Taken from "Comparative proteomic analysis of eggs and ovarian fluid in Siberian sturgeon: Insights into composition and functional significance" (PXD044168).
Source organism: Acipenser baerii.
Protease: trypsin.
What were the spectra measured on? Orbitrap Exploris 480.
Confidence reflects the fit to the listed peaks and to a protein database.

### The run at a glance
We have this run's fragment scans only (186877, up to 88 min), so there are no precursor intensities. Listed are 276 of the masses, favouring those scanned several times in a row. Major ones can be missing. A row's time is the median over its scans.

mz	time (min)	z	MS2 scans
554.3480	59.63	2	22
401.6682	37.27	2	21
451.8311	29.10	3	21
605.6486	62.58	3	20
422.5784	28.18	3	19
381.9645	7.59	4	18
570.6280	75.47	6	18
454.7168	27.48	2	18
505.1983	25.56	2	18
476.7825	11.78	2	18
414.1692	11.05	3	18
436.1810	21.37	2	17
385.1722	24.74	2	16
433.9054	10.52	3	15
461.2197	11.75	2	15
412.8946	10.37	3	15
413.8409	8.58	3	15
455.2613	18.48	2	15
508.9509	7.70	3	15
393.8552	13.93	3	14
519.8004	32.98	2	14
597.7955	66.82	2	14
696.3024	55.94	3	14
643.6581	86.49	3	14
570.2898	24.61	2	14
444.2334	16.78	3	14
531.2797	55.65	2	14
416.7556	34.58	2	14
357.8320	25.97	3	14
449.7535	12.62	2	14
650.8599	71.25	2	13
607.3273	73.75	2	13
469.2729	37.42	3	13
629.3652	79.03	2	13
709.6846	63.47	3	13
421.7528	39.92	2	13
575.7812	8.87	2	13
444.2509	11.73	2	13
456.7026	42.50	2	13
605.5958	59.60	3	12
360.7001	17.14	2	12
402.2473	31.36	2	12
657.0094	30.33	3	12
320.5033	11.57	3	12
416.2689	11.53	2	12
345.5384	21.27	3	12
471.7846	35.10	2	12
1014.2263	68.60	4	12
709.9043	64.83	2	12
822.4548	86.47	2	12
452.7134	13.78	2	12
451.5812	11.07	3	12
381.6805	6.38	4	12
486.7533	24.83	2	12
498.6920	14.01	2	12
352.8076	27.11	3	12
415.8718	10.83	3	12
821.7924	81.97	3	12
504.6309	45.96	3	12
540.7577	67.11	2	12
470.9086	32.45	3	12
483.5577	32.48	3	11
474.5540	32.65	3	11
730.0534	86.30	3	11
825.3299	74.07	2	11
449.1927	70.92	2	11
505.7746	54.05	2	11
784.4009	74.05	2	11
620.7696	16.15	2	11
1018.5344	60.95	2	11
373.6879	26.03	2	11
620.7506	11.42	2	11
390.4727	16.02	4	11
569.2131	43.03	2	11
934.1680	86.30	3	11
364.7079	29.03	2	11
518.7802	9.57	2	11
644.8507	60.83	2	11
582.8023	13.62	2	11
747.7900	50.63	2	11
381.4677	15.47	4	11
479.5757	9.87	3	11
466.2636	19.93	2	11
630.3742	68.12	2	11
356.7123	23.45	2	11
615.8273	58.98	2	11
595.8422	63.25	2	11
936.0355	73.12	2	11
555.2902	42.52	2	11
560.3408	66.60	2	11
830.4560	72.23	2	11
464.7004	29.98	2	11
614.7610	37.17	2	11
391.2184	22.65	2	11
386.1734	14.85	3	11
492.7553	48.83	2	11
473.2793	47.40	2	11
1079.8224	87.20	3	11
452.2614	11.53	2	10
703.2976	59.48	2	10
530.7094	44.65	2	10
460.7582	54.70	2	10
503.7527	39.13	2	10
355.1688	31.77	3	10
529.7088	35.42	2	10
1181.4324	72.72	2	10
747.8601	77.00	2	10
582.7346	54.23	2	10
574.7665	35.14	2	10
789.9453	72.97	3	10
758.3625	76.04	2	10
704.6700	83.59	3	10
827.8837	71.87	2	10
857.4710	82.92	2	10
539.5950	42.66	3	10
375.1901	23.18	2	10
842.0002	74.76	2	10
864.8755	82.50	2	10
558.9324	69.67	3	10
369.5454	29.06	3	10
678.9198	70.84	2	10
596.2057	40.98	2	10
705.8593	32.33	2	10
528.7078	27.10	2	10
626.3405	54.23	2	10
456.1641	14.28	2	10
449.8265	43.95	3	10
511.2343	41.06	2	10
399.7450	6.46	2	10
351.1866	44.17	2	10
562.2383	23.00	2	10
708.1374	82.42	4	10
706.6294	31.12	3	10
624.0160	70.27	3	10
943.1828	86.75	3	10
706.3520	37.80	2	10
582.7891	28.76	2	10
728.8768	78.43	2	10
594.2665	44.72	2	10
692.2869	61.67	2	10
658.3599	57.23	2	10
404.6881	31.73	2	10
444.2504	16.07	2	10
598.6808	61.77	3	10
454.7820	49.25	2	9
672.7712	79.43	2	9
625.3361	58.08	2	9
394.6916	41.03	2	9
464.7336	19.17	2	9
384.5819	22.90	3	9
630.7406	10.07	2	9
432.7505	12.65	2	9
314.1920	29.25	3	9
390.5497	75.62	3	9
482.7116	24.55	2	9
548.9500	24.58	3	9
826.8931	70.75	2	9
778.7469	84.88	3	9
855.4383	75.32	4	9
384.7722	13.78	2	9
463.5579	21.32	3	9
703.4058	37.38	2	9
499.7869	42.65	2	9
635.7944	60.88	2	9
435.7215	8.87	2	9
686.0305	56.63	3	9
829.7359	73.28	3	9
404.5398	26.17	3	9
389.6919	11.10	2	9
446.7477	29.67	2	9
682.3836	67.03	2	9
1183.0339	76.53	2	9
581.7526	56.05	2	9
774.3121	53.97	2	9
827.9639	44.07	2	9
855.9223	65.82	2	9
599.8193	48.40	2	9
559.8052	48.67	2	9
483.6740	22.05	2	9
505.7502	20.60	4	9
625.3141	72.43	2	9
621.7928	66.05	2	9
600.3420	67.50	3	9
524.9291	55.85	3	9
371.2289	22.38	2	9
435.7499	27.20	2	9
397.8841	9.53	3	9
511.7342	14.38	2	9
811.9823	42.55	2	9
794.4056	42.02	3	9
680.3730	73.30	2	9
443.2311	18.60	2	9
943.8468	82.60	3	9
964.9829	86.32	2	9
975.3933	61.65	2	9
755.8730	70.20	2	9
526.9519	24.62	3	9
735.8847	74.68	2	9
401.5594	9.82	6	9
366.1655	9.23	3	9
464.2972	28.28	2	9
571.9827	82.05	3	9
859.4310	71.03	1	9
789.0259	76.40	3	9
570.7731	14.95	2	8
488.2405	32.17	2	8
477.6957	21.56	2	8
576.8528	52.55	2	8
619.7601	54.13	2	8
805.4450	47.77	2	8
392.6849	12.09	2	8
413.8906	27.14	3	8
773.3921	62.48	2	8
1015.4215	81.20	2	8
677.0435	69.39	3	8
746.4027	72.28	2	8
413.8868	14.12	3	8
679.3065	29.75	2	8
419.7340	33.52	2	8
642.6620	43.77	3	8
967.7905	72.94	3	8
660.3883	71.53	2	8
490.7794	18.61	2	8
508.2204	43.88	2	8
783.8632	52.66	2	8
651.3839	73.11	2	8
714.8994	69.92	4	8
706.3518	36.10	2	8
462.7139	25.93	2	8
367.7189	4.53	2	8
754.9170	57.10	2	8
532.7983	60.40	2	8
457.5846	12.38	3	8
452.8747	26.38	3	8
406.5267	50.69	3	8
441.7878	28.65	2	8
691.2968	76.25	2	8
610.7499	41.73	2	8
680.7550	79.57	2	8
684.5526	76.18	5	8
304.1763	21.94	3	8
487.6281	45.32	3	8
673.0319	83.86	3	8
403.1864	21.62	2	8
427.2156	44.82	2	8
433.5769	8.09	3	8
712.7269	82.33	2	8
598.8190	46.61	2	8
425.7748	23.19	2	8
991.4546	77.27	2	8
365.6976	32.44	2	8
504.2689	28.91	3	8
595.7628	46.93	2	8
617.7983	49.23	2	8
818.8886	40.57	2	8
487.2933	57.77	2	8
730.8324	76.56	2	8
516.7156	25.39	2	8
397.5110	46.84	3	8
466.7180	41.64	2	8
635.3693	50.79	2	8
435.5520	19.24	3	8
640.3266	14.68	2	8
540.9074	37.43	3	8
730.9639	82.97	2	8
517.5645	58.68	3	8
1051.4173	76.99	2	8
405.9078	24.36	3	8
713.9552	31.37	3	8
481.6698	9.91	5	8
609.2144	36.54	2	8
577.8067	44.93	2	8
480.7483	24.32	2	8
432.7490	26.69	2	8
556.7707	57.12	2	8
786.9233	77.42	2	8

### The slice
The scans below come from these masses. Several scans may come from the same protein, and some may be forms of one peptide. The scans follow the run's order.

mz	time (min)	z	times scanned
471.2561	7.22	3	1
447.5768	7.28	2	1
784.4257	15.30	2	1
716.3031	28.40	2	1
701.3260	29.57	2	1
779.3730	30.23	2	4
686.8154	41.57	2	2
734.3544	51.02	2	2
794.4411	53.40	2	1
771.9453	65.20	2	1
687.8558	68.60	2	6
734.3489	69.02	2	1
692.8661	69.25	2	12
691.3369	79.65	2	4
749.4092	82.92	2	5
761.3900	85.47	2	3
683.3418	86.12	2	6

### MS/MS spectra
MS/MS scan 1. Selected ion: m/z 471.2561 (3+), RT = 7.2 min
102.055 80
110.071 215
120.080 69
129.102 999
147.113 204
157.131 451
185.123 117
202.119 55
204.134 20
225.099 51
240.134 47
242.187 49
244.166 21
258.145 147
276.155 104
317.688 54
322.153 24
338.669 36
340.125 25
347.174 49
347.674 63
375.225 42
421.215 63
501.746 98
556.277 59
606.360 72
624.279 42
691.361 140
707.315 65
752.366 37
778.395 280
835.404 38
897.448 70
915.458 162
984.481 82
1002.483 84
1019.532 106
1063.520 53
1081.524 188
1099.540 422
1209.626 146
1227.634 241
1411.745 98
Peptide call: ALKPSHSSGATVEK (prob. 0.99)
From: a variant or close relative of Vitellogenin (E1AW13, Acipenser baerii)
Annotation: 129.10 [y_1-H2O]; 157.13 [a_2]; 1099.54 [y_11]; 778.40 [y_8]; 1227.63 [y_12]; 110.07 [Imm-H]; 147.11 [y_1]; 1081.52 [y_11-H2O]; 915.46 [y_9]; 258.15 [y_2-H2O]; 1209.63 [y_12-H2O]; 691.36 [y_7]; 1019.53 [b_11-H2O]; 276.16 [y_2]; 501.75 [y_10²⁺]; 1002.48 [y_10]; 984.48 [y_10-H2O]; 102.06 [Imm-E]; 897.45 [y_9-H2O]; 317.69 [b_6²⁺]; 225.10 [SH internal]; 242.19 [LK internal]; 375.23 [y_3]; 322.15 [PSH internal]

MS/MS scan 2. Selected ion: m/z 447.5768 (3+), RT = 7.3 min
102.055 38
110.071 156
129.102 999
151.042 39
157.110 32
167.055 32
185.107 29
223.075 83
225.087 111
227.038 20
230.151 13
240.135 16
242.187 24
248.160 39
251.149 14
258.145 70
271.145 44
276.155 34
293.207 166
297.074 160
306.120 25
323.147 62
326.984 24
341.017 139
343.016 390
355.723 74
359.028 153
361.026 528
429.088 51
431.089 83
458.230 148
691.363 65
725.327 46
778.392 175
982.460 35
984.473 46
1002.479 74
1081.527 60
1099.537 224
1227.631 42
Relative to scan 1, the neutral mass is about 71.04 Da lighter. The peaks in common include scan 1's y_2, y_7, y_8, y_10, y_11 and y_12.
Peptide call: LKPSHSSGATVEK (prob. 0.99)
From: a variant or close relative of Vitellogenin (E1AW13, Acipenser baerii)
Annotation: 129.10 [y_1-H2O]; 1099.54 [y_11]; 778.39 [y_8]; 110.07 [Imm-H]; 458.23 [y_9²⁺]; 1002.48 [y_10]; 258.15 [y_2-H2O]; 691.36 [y_7]; 1081.53 [y_11-H2O]; 984.47 [y_10-H2O]; 1227.63 [y_12]; 102.06 [Imm-E]; 276.16 [y_2]; 242.19 [b_2]

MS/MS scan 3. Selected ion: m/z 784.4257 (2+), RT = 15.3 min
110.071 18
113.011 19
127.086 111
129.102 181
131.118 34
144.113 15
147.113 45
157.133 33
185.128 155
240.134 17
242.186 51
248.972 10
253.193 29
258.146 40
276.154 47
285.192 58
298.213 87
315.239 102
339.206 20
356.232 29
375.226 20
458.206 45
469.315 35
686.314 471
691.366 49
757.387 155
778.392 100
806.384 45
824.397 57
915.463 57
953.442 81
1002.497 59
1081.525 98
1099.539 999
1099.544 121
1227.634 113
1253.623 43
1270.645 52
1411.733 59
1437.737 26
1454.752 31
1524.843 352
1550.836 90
Compared with scan 1, the neutral mass is about 156.09 Da heavier. Shared peaks include scan 1's y_1, y_2, y_3, y_7, y_8, y_9, y_10 and y_11.
Peptide call: IALK(carb)PSHSSGATVEK (prob. 0.90)
From: a variant or close relative of Vitellogenin (E1AW13, Acipenser baerii)
Annotation: 1099.54 [y_11]; 129.10 [y_1-H2O]; 185.13 [b_2]; 778.39 [y_8]; 1081.53 [y_11-H2O]; 298.21 [b_3]; 1002.50 [y_10]; 285.19 [LK(carb) internal]; 915.46 [y_9]; 1270.65 [y_12]; 691.37 [y_7]; 276.15 [y_2]; 147.11 [y_1]; 1253.62 [y_12-NH3]; 258.15 [y_2-H2O]; 469.32 [b_4]; 157.13 [a_2]; 1454.75 [y_14]; 356.23 [ALK(carb) internal]; 1437.74 [y_14-NH3]; 375.23 [y_3]; 110.07 [Imm-H]

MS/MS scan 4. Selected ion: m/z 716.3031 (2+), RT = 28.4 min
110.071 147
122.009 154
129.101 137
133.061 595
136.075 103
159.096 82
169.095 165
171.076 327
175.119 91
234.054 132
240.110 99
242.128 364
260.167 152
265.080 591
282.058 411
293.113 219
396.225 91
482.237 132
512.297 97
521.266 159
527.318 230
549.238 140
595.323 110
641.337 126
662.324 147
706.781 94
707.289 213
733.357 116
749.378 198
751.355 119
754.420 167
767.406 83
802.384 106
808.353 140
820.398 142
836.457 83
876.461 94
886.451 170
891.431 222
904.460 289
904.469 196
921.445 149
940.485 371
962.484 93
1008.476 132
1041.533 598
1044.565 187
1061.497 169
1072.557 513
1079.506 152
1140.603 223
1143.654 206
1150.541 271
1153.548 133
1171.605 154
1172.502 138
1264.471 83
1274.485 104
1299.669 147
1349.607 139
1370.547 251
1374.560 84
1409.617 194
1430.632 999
Peptide call: STAPENHALSAAC(mmts)N (prob. 0.99)
From: a variant or close relative of Vitellogenin (E1AW13, Acipenser baerii)
Annotation: 133.06 [y_1]; 282.06 [y_2]; 171.08 [b_2-H2O]; 1150.54 [b_12]; 707.29 [precursor-H2O²⁺]; 1061.50 [b_11-H2O]; 1079.51 [b_11]; 921.45 [b_9]; 662.32 [PENHAL internal]; 110.07 [Imm-H]; 549.24 [PENHA internal]; 808.35 [b_8]; 1172.50 [y_11]; 1008.48 [b_10]

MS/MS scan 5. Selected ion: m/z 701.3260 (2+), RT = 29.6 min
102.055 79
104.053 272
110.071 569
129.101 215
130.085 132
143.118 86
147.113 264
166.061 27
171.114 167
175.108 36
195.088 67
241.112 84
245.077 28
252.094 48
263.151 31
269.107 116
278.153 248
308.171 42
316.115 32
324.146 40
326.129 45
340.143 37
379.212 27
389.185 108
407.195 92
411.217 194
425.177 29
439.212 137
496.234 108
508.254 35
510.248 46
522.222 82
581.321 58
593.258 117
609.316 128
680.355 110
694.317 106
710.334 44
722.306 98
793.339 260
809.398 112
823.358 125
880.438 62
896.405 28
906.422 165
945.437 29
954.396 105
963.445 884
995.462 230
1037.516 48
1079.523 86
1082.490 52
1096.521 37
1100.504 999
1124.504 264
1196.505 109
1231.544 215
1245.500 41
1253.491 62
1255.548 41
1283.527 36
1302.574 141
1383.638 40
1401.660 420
Peptide call: VAMHGLAEADEMK (prob. 0.99)
From: a variant or close relative of Vitellogenin (E1AW13, Acipenser baerii)
Annotation: 1100.50 [y_10]; 963.45 [y_9]; 110.07 [Imm-H]; 104.05 [Imm-M]; 147.11 [y_1]; 1124.50 [b_11]; 793.34 [y_7]; 278.15 [y_2]; 995.46 [b_10]; 1231.54 [y_11]; 129.10 [y_1-H2O]; 411.22 [a_4]; 171.11 [b_2]; 906.42 [y_8]; 1302.57 [y_12]; 439.21 [b_4]; 130.09 [y_1-NH3]; 609.32 [b_6]; 593.26 [y_5]; 269.11 [MH internal]; 809.40 [b_8]; 680.36 [b_7]; 496.23 [b_5]; 389.19 [y_3-H2O]; 722.31 [y_6]; 407.20 [y_3]; 143.12 [a_2]; 241.11 [MH-CO internal]; 522.22 [y_4]; 102.06 [Imm-E]; 195.09 [HG internal]; 880.44 [b_9]; 581.32 [a_6]; 1082.49 [y_10-H2O]; 326.13 [MHG internal]; 308.17 [HGL internal]; 1255.55 [b_12]; 340.14 [AMH internal]; 316.12 [EAD internal]; 945.44 [y_9-H2O]; 245.08 [DE internal]; 379.21 [HGLA internal]

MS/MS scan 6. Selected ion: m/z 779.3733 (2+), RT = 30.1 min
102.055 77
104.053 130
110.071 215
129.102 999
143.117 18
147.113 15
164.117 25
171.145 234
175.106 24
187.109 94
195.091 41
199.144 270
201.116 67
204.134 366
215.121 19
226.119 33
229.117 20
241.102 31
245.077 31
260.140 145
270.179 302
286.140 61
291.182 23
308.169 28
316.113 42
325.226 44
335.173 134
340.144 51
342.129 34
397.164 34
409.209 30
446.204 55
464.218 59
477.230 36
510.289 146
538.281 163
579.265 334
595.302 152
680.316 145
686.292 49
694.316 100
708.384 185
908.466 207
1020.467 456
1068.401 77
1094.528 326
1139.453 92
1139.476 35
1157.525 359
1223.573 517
Peptide call: VVAMHGLAEADEMKG (prob. 0.99)
From: a variant or close relative of Vitellogenin (E1AW13, Acipenser baerii)
Annotation: 1223.57 [b_12]; 1020.47 [y_10]; 204.13 [y_2]; 1157.53 [y_11]; 579.27 [y_11²⁺]; 1094.53 [b_11]; 270.18 [b_3]; 199.14 [b_2]; 110.07 [Imm-H]; 908.47 [b_9]; 708.38 [b_7]; 538.28 [b_5]; 595.30 [b_6]; 260.14 [MK internal]; 335.17 [y_3]; 104.05 [Imm-M]; 187.11 [y_2-NH3]; 102.06 [Imm-E]; 464.22 [y_4]; 446.20 [y_4-H2O]; 340.14 [AMH internal]; 316.11 [EAD internal]; 397.16 [AMHG internal]; 245.08 [DE internal]; 308.17 [HGL internal]

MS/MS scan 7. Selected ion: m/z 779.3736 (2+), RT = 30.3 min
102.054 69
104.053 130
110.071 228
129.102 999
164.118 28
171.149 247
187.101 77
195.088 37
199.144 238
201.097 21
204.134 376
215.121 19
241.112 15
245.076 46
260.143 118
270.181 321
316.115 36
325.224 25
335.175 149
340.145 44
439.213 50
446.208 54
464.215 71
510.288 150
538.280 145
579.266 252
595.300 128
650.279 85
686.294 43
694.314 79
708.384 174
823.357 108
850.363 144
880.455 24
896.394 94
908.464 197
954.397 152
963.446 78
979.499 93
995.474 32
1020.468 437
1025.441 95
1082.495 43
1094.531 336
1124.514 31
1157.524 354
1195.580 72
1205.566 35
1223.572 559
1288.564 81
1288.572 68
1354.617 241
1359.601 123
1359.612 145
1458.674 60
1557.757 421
The same precursor as scan 6 and at about the same time. Recurring here: scan 6's b_11, b_12, y_2, y_3, y_4, y_10, y_11 and y_11²⁺.
Peptide call: VVAMHGLAEADEMKG (prob. 0.99)
From: a variant or close relative of Vitellogenin (E1AW13, Acipenser baerii)
Annotation: 1223.57 [b_12]; 1020.47 [y_10]; 204.13 [y_2]; 1157.52 [y_11]; 1094.53 [b_11]; 270.18 [b_3]; 579.27 [y_11²⁺]; 171.15 [a_2]; 1354.62 [b_13]; 199.14 [b_2]; 110.07 [Imm-H]; 908.46 [b_9]; 708.38 [b_7]; 510.29 [a_5]; 335.18 [y_3]; 538.28 [b_5]; 850.36 [y_8]; 104.05 [Imm-M]; 595.30 [b_6]; 1359.60 [y_13]; 260.14 [MK internal]; 979.50 [b_10]; 650.28 [y_6]; 1288.56 [y_12]; 963.45 [y_9]; 1195.58 [a_12]; 464.22 [y_4]; 102.05 [Imm-E]; 1458.67 [y_14]; 446.21 [y_4-H2O]; 439.21 [VAMH internal]; 245.08 [DE internal]; 340.15 [AMH internal]; 195.09 [HG internal]; 316.12 [EAD internal]; 1205.57 [b_12-H2O]

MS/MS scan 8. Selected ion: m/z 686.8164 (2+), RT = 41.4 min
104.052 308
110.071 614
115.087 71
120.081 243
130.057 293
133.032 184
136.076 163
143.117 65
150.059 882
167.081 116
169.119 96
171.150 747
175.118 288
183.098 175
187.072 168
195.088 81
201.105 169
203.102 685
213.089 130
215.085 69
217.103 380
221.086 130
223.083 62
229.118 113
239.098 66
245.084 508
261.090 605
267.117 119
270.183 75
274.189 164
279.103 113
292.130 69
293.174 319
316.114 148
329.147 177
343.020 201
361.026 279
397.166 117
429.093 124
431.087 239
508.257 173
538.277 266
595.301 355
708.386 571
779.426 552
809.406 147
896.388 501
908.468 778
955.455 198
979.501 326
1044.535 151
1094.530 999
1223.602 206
Compared with scan 6, this peptide measures about 185.11 Da lighter. Shared peaks include scan 6's b_3, b_5, b_6, b_7, b_9 and b_11. Shifted by that mass: scan 6's y_3 to 150.06 (y_1 here), y_4 to 279.10 (y_2 here).
Peptide call: VVAMHGLAEADEM (prob. 0.99)
From: a variant or close relative of Vitellogenin (E1AW13, Acipenser baerii)
Annotation: 1094.53 [b_11]; 150.06 [y_1]; 908.47 [b_9]; 171.15 [a_2]; 110.07 [Imm-H]; 261.09 [y_2-H2O]; 708.39 [b_7]; 779.43 [b_8]; 595.30 [b_6]; 979.50 [b_10]; 104.05 [Imm-M]; 538.28 [b_5]; 187.07 [AD internal]; 316.11 [EAD internal]; 397.17 [AMHG internal]; 279.10 [y_2]; 195.09 [HG internal]; 270.18 [b_3]

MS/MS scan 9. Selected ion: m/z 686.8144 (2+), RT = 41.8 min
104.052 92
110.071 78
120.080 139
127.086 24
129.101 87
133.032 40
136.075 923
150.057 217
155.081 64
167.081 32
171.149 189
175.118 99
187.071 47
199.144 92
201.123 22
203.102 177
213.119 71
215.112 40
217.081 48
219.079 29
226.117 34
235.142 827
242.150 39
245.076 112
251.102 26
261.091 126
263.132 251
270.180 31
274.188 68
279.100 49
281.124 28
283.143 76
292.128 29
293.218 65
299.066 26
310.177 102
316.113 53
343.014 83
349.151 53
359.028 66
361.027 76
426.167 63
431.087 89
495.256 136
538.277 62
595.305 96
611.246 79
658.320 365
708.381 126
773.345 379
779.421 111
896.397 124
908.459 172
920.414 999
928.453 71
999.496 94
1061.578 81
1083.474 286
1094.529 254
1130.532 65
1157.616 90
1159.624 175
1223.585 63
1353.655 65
Same precursor as scan 8 and at about the same time. Shared peaks include that scan's b_5, b_6, b_7, b_8, b_9, b_11, y_1 and y_2.
Peptide call: VVAMHGLAEADEM (prob. 0.99)
From: a variant or close relative of Vitellogenin (E1AW13, Acipenser baerii)
Annotation: 1094.53 [b_11]; 150.06 [y_1]; 171.15 [a_2]; 908.46 [b_9]; 708.38 [b_7]; 261.09 [y_2-H2O]; 779.42 [b_8]; 595.31 [b_6]; 199.14 [b_2]; 104.05 [Imm-M]; 110.07 [Imm-H]; 1223.59 [b_12]; 538.28 [b_5]; 316.11 [EAD internal]; 279.10 [y_2]; 242.15 [GLA internal]; 270.18 [b_3]

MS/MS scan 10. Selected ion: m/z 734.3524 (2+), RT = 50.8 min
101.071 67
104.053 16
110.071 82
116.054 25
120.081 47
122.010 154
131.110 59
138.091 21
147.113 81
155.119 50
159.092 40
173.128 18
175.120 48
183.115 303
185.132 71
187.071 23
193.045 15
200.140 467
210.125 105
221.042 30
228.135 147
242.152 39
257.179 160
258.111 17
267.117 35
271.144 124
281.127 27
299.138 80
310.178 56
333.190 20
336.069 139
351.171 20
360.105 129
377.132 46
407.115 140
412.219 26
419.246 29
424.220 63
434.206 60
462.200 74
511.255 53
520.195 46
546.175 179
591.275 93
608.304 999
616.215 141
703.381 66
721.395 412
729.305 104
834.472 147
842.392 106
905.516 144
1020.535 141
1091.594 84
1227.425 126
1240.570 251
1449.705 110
Peptide call: QVC(mmts)ADAILPSNYK (prob. 0.99)
From: a variant or close relative of Vitellogenin (E1AW13, Acipenser baerii)
Annotation: 608.30 [y_5]; 200.14 [a_2]; 721.40 [y_6]; 1240.57 [y_11]; 546.18 [b_5-NH3]; 834.47 [y_7]; 228.14 [b_2]; 905.52 [y_8]; 616.22 [b_6-H2O]; 1020.54 [y_9]; 336.07 [C(mmts)AD internal]; 360.11 [b_3-NH3]; 842.39 [b_8-H2O]; 210.13 [b_2-H2O]; 729.31 [b_7-H2O]; 591.28 [y_5-NH3]; 1091.59 [y_10]; 147.11 [y_1]; 299.14 [PSN internal]; 462.20 [PSNY internal]; 101.07 [a_1]; 703.38 [y_6-H2O]; 424.22 [y_3]; 310.18 [y_2]; 511.26 [y_4]; 377.13 [b_3]; 221.04 [C(mmts)A internal]; 281.13 [PSN-H2O internal]; 412.22 [LPSN internal]; 187.07 [AD internal]; 258.11 [ADA internal]; 193.05 [C(mmts)A-CO internal]

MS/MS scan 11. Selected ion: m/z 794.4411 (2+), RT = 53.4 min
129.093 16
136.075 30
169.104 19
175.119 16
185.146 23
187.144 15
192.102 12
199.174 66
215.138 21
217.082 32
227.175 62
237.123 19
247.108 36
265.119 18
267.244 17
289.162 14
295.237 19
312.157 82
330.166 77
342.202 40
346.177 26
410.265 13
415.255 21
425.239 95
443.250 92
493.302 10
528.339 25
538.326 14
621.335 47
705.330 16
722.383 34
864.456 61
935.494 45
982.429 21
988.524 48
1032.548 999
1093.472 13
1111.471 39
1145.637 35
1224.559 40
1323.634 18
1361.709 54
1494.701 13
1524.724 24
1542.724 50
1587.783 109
Peptide call: ILDTLPAAATPTTFR (prob. 0.99)
From: a variant or close relative of Vitellogenin (E1AW13, Acipenser baerii)
Annotation: 1032.55 [y_10]; 425.24 [b_4-H2O]; 443.25 [b_4]; 312.16 [LDT-H2O internal]; 330.17 [LDT internal]; 227.18 [b_2]; 864.46 [y_8]; 1361.71 [y_13]; 621.34 [y_5]; 935.49 [y_9]; 342.20 [b_3]; 1145.64 [y_11]; 722.38 [y_6]; 217.08 [DT internal]; 215.14 [TL internal]; 415.26 [a_4]; 175.12 [y_1]; 187.14 [TL-CO internal]; 538.33 [b_5-H2O]

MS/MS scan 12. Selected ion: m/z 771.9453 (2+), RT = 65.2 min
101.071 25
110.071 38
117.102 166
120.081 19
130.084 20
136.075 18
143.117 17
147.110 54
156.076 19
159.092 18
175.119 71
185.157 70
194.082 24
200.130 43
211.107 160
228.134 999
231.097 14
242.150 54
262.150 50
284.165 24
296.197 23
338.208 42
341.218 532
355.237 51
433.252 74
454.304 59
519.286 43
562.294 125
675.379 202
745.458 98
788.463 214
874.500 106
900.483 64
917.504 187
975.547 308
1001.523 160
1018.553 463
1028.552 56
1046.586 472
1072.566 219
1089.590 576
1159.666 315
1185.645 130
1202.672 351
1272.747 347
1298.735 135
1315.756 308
Peptide call: VQLLATEIIEK(carb)SR (prob. 0.90)
From: a variant or close relative of Vitellogenin (E1AW13, Acipenser baerii)
Annotation: 228.13 [b_2]; 1089.59 [y_9]; 341.22 [b_3]; 1018.55 [y_8]; 1202.67 [y_10]; 1315.76 [y_11]; 1072.57 [y_9-NH3]; 788.46 [y_6]; 675.38 [y_5]; 917.50 [y_7]; 1001.52 [y_8-NH3]; 211.11 [b_2-NH3]; 1298.74 [y_11-NH3]; 1185.65 [y_10-NH3]; 562.29 [y_4]; 433.25 [y_3]; 175.12 [y_1]; 900.48 [y_7-NH3]; 454.30 [b_4]; 242.15 [QL internal]; 355.24 [QLL internal]; 262.15 [y_2]; 101.07 [Imm-Q]; 231.10 [TE internal]

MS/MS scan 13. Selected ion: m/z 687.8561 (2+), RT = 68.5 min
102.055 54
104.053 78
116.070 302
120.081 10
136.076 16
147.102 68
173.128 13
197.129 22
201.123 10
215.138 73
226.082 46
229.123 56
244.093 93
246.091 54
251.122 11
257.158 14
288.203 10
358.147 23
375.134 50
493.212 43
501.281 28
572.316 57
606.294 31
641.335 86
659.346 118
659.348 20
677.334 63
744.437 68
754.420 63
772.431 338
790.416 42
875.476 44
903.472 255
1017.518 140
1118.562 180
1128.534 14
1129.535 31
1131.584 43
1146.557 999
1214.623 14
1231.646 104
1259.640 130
Peptide call: RSSGLASIMNEIP (prob. 0.99)
From: a variant or close relative of Vitellogenin (E1AW13, Acipenser baerii)
Annotation: 1146.56 [b_11]; 772.43 [b_8]; 116.07 [y_1]; 903.47 [b_9]; 1118.56 [a_11]; 1017.52 [b_10]; 1259.64 [b_12]; 659.35 [b_7]; 1231.65 [a_12]; 244.09 [NE internal]; 641.34 [b_7-H2O]; 104.05 [Imm-M]; 744.44 [a_8]; 754.42 [b_8-H2O]; 572.32 [b_6]; 246.09 [MN internal]; 102.06 [Imm-E]; 375.13 [MNE internal]; 226.08 [NE-H2O internal]; 875.48 [a_9]; 1129.54 [b_11-NH3]; 501.28 [b_5]; 173.13 [SI-CO internal]; 201.12 [SI internal]

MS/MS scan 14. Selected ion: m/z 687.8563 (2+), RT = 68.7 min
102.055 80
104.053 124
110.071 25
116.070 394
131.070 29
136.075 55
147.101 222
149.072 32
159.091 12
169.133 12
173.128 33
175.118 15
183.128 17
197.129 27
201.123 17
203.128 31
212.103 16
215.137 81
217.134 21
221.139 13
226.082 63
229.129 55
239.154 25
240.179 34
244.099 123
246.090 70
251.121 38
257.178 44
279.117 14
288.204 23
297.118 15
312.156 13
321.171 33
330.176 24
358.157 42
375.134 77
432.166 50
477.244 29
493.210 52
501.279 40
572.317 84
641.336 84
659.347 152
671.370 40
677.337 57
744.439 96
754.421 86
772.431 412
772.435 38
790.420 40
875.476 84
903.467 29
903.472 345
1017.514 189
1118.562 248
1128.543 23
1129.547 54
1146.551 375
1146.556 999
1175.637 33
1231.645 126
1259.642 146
The same precursor as scan 13 and at about the same time. Recurring here: that scan's b_6, b_7, b_8, b_9, b_10, b_11, b_12 and y_1.
Peptide call: RSSGLASIMNEIP (prob. 0.99)
From: a variant or close relative of Vitellogenin (E1AW13, Acipenser baerii)
Annotation: 1146.56 [b_11]; 772.43 [b_8]; 116.07 [y_1]; 903.47 [b_9]; 1118.56 [a_11]; 1017.51 [b_10]; 659.35 [b_7]; 1259.64 [b_12]; 1231.65 [a_12]; 104.05 [Imm-M]; 744.44 [a_8]; 754.42 [b_8-H2O]; 572.32 [b_6]; 875.48 [a_9]; 641.34 [b_7-H2O]; 102.06 [Imm-E]; 375.13 [MNE internal]; 246.09 [MN internal]; 501.28 [b_5]; 173.13 [SI-CO internal]; 321.17 [b_7-H2O²⁺]; 330.18 [b_7²⁺]; 1128.54 [b_11-H2O]; 201.12 [SI internal]

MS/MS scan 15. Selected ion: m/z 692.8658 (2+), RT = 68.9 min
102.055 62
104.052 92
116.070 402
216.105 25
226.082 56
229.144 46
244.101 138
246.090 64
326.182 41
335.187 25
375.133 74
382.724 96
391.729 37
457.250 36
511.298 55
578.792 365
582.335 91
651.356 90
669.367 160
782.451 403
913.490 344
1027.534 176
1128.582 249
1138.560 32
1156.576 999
Peptide call: RSPGLASIMNEIP (prob. 0.99)
From: a variant or close relative of Vitellogenin (E1AW13, Acipenser baerii)
Annotation: 1156.58 [b_11]; 782.45 [b_8]; 116.07 [y_1]; 578.79 [b_11²⁺]; 913.49 [b_9]; 1128.58 [a_11]; 1027.53 [b_10]; 669.37 [b_7]; 382.72 [b_8-H2O²⁺]; 104.05 [Imm-M]; 582.34 [b_6]; 651.36 [b_7-H2O]; 375.13 [MNE internal]; 246.09 [MN internal]; 102.06 [Imm-E]; 511.30 [b_5]; 326.18 [b_7-H2O²⁺]; 391.73 [b_8²⁺]; 457.25 [b_9²⁺]; 1138.56 [b_11-H2O]; 335.19 [b_7²⁺]

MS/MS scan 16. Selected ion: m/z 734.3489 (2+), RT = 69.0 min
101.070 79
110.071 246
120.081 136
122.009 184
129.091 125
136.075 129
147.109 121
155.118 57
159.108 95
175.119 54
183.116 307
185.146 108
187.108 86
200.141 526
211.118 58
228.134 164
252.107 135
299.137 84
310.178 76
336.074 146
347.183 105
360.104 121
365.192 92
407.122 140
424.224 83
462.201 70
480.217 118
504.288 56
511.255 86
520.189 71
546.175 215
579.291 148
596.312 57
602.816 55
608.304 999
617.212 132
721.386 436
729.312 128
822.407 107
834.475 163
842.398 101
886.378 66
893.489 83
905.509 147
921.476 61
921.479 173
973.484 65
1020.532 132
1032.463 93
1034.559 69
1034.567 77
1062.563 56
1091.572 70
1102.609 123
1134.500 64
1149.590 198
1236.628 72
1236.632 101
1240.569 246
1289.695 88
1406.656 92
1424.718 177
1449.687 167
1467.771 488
Same precursor as scan 10, but 18 min later. Shared peaks include scan 10's y_4, y_5, y_6, y_7, y_8, y_9, y_10 and y_11.
Peptide call: QVC(mmts)ADAILPSNYK (prob. 0.99)
From: a variant or close relative of Vitellogenin (E1AW13, Acipenser baerii)
Annotation: 608.30 [y_5]; 200.14 [a_2]; 721.39 [y_6]; 1240.57 [y_11]; 546.18 [b_5-NH3]; 228.13 [b_2]; 834.48 [y_7]; 905.51 [y_8]; 617.21 [b_6-NH3]; 1020.53 [y_9]; 136.08 [Imm-Y]; 729.31 [b_7-H2O]; 360.10 [b_3-NH3]; 842.40 [b_8-H2O]; 511.26 [y_4]; 299.14 [PSN internal]; 424.22 [y_3]; 101.07 [a_1]; 310.18 [y_2]; 462.20 [PSNY internal]; 1091.57 [y_10]

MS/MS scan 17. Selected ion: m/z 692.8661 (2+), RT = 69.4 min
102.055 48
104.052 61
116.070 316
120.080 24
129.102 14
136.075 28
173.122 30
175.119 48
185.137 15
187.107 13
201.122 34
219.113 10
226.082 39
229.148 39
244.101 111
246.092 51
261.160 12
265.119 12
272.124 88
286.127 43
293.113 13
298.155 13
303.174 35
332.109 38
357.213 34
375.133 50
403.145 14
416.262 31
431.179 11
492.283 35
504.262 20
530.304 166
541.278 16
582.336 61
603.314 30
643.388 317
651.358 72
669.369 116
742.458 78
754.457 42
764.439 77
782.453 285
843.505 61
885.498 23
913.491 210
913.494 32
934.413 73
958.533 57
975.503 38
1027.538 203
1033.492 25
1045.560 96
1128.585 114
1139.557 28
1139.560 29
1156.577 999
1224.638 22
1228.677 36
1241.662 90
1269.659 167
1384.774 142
The same precursor as scan 15. Shared peaks include that scan's b_6, b_7, b_8, b_9, b_10, b_11 and y_1.
Peptide call: RSPGLASIMNEIP (prob. 0.99)
From: a variant or close relative of Vitellogenin (E1AW13, Acipenser baerii)
Annotation: 1156.58 [b_11]; 116.07 [y_1]; 782.45 [b_8]; 913.49 [b_9]; 1027.54 [b_10]; 1269.66 [b_12]; 669.37 [b_7]; 1128.59 [a_11]; 1241.66 [a_12]; 764.44 [b_8-H2O]; 651.36 [b_7-H2O]; 582.34 [b_6]; 104.05 [Imm-M]; 246.09 [MN internal]; 375.13 [MNE internal]; 102.06 [Imm-E]; 754.46 [a_8]; 201.12 [SI internal]; 1139.56 [b_11-NH3]; 885.50 [a_9]

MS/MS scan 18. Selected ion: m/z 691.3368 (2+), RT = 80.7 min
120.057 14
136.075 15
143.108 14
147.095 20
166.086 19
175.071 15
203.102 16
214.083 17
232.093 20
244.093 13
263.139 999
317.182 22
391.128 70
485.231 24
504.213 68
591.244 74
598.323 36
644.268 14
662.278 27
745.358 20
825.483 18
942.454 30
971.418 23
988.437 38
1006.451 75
Peptide call: SSGLASIM(ox)NEIPF (prob. 0.90)
From: a variant or close relative of Vitellogenin (E1AW13, Acipenser baerii)
Annotation: 263.14 [y_2]; 1006.45 [b_10]; 391.13 [M(ox)NE internal]; 504.21 [IM(ox)NE internal]; 988.44 [b_10-H2O]; 598.32 [b_7-H2O]; 942.45 [b_10-CH4SO]; 485.23 [b_6-H2O]; 745.36 [b_8-H2O]; 232.09 [b_3]; 166.09 [y_1]; 214.08 [b_3-H2O]; 175.07 [b_2]; 244.09 [NE internal]

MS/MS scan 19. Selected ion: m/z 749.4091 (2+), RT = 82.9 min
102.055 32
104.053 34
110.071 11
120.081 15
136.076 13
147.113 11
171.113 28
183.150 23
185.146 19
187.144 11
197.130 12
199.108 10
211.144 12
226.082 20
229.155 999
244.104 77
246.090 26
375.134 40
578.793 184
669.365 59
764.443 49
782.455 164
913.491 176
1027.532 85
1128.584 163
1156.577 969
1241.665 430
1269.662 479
Against scan 17, the neutral mass is about 113.09 Da heavier. The peaks in common include that scan's b_7, b_8, b_9, b_10, b_11 and b_12. Moved by the same mass: that scan's y_1 to 229.16 (y_2 here).
Peptide call: RSPGLASIMNEIPL (prob. 0.90)
From: a variant or close relative of Vitellogenin (E1AW13, Acipenser baerii)
Annotation: 229.16 [y_2]; 1156.58 [b_11]; 1269.66 [b_12]; 1241.67 [a_12]; 578.79 [b_11²⁺]; 913.49 [b_9]; 782.46 [b_8]; 1128.58 [a_11]; 1027.53 [b_10]; 669.37 [b_7]; 764.44 [b_8-H2O]; 375.13 [MNE internal]; 104.05 [Imm-M]; 102.06 [Imm-E]; 171.11 [GL internal]; 246.09 [MN internal]; 211.14 [y_2-H2O]

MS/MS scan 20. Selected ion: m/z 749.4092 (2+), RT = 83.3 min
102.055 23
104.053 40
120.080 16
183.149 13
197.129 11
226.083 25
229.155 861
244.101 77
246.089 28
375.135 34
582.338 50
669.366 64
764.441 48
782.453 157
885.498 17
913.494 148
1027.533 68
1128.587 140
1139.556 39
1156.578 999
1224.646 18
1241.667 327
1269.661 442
Same precursor as scan 19 and at about the same time. Recurring here: scan 19's b_7, b_8, b_9, b_10, b_11, b_12 and y_2.
Peptide call: RSPGLASIMNEIPL (prob. 0.99)
From: a variant or close relative of Vitellogenin (E1AW13, Acipenser baerii)
Annotation: 1156.58 [b_11]; 229.16 [y_2]; 1269.66 [b_12]; 1241.67 [a_12]; 782.45 [b_8]; 913.49 [b_9]; 1128.59 [a_11]; 1027.53 [b_10]; 669.37 [b_7]; 582.34 [b_6]; 764.44 [b_8-H2O]; 104.05 [Imm-M]; 1139.56 [b_11-NH3]; 375.14 [MNE internal]; 246.09 [MN internal]; 102.06 [Imm-E]; 885.50 [a_9]

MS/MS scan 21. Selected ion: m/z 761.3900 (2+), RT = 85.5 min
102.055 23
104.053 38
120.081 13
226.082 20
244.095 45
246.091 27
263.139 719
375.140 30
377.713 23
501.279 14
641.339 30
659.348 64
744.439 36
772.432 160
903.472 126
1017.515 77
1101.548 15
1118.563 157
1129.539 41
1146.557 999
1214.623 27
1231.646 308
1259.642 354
Compared with scan 14, this peptide measures about 147.07 Da heavier. The peaks in common include scan 14's b_5, b_7, b_8, b_9, b_10, b_11 and b_12. Shifted by that mass: that scan's y_1 to 263.14 (y_2 here).
Peptide call: RSSGLASIMNEIPF (prob. 0.99)
From: a variant or close relative of Vitellogenin (E1AW13, Acipenser baerii)
Annotation: 1146.56 [b_11]; 263.14 [y_2]; 1259.64 [b_12]; 1231.65 [a_12]; 772.43 [b_8]; 1118.56 [a_11]; 903.47 [b_9]; 1017.52 [b_10]; 659.35 [b_7]; 244.10 [NE internal]; 1129.54 [b_11-NH3]; 104.05 [Imm-M]; 744.44 [a_8]; 641.34 [b_7-H2O]; 246.09 [MN internal]; 377.71 [b_8-H2O²⁺]; 102.06 [Imm-E]; 226.08 [NE-H2O internal]; 501.28 [b_5]; 120.08 [Imm-F]

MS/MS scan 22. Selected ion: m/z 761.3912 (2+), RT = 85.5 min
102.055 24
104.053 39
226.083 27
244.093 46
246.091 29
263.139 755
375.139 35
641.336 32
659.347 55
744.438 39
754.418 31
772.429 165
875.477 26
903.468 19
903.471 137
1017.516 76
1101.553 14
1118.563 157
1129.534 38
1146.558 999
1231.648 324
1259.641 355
Same precursor as scan 21 and at about the same time. The peaks in common include scan 21's b_7, b_8, b_9, b_10, b_11, b_12 and y_2.
Peptide call: RSSGLASIMNEIPF (prob. 0.90)
From: a variant or close relative of Vitellogenin (E1AW13, Acipenser baerii)
Annotation: 1146.56 [b_11]; 263.14 [y_2]; 1259.64 [b_12]; 1231.65 [a_12]; 772.43 [b_8]; 1118.56 [a_11]; 903.47 [b_9]; 1017.52 [b_10]; 659.35 [b_7]; 244.09 [NE internal]; 104.05 [Imm-M]; 744.44 [a_8]; 1129.53 [b_11-NH3]; 641.34 [b_7-H2O]; 754.42 [b_8-H2O]; 246.09 [MN internal]; 226.08 [NE-H2O internal]; 875.48 [a_9]; 102.06 [Imm-E]

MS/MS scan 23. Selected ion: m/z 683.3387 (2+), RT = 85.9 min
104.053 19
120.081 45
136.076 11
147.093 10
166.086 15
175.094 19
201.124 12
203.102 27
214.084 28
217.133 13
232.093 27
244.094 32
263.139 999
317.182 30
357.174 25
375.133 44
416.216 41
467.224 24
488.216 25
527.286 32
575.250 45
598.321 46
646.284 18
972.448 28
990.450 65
Relative to scan 18, the neutral mass is about 16.00 Da lighter. Recurring here: that scan's b_3, y_1 and y_2. Moved by the same mass: that scan's b_10 to 990.45.
Peptide call: SSGLASIMNEIPF (prob. 0.90)
From: a variant or close relative of Vitellogenin (E1AW13, Acipenser baerii)
Annotation: 263.14 [y_2]; 990.45 [b_10]; 598.32 [b_7-H2O]; 120.08 [Imm-F]; 375.13 [MNE internal]; 416.22 [b_5]; 244.09 [NE internal]; 972.45 [b_10-H2O]; 214.08 [b_3-H2O]; 232.09 [b_3]; 357.17 [NEI internal]; 488.22 [IMNE internal]; 104.05 [Imm-M]; 166.09 [y_1]; 201.12 [SI internal]

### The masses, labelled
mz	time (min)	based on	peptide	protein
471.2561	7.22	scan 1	ALKPSHSSGATVEK	a variant or close relative of Vitellogenin (E1AW13)
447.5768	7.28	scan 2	LKPSHSSGATVEK	a variant or close relative of Vitellogenin (E1AW13)
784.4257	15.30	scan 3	IALK(carb)PSHSSGATVEK	a variant or close relative of Vitellogenin (E1AW13)
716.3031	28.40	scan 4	STAPENHALSAAC(mmts)N	a variant or close relative of Vitellogenin (E1AW13)
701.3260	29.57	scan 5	VAMHGLAEADEMK	a variant or close relative of Vitellogenin (E1AW13)
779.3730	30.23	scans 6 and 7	VVAMHGLAEADEMKG	a variant or close relative of Vitellogenin (E1AW13)
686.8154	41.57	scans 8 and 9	VVAMHGLAEADEM	a variant or close relative of Vitellogenin (E1AW13)
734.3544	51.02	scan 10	QVC(mmts)ADAILPSNYK	a variant or close relative of Vitellogenin (E1AW13)
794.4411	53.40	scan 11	ILDTLPAAATPTTFR	a variant or close relative of Vitellogenin (E1AW13)
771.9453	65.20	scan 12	VQLLATEIIEK(carb)SR	a variant or close relative of Vitellogenin (E1AW13)
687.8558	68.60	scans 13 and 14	RSSGLASIMNEIP	a variant or close relative of Vitellogenin (E1AW13)
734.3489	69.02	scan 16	QVC(mmts)ADAILPSNYK	a variant or close relative of Vitellogenin (E1AW13)
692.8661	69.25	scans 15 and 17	RSPGLASIMNEIP	a variant or close relative of Vitellogenin (E1AW13)
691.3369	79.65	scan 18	SSGLASIM(ox)NEIPF	a variant or close relative of Vitellogenin (E1AW13)
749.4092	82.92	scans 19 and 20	RSPGLASIMNEIPL	a variant or close relative of Vitellogenin (E1AW13)
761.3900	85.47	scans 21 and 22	RSSGLASIMNEIPF	a variant or close relative of Vitellogenin (E1AW13)
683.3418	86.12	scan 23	SSGLASIMNEIPF	a variant or close relative of Vitellogenin (E1AW13)

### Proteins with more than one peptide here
- Scans 1, 2, 3, 4, 5, 6, 7, 8, 9, 10, 11, 12, 13, 14, 15, 16, 17, 18, 19, 20, 21, 22 and 23: 15 peptides of Vitellogenin (E1AW13, Acipenser baerii) or of its close relatives.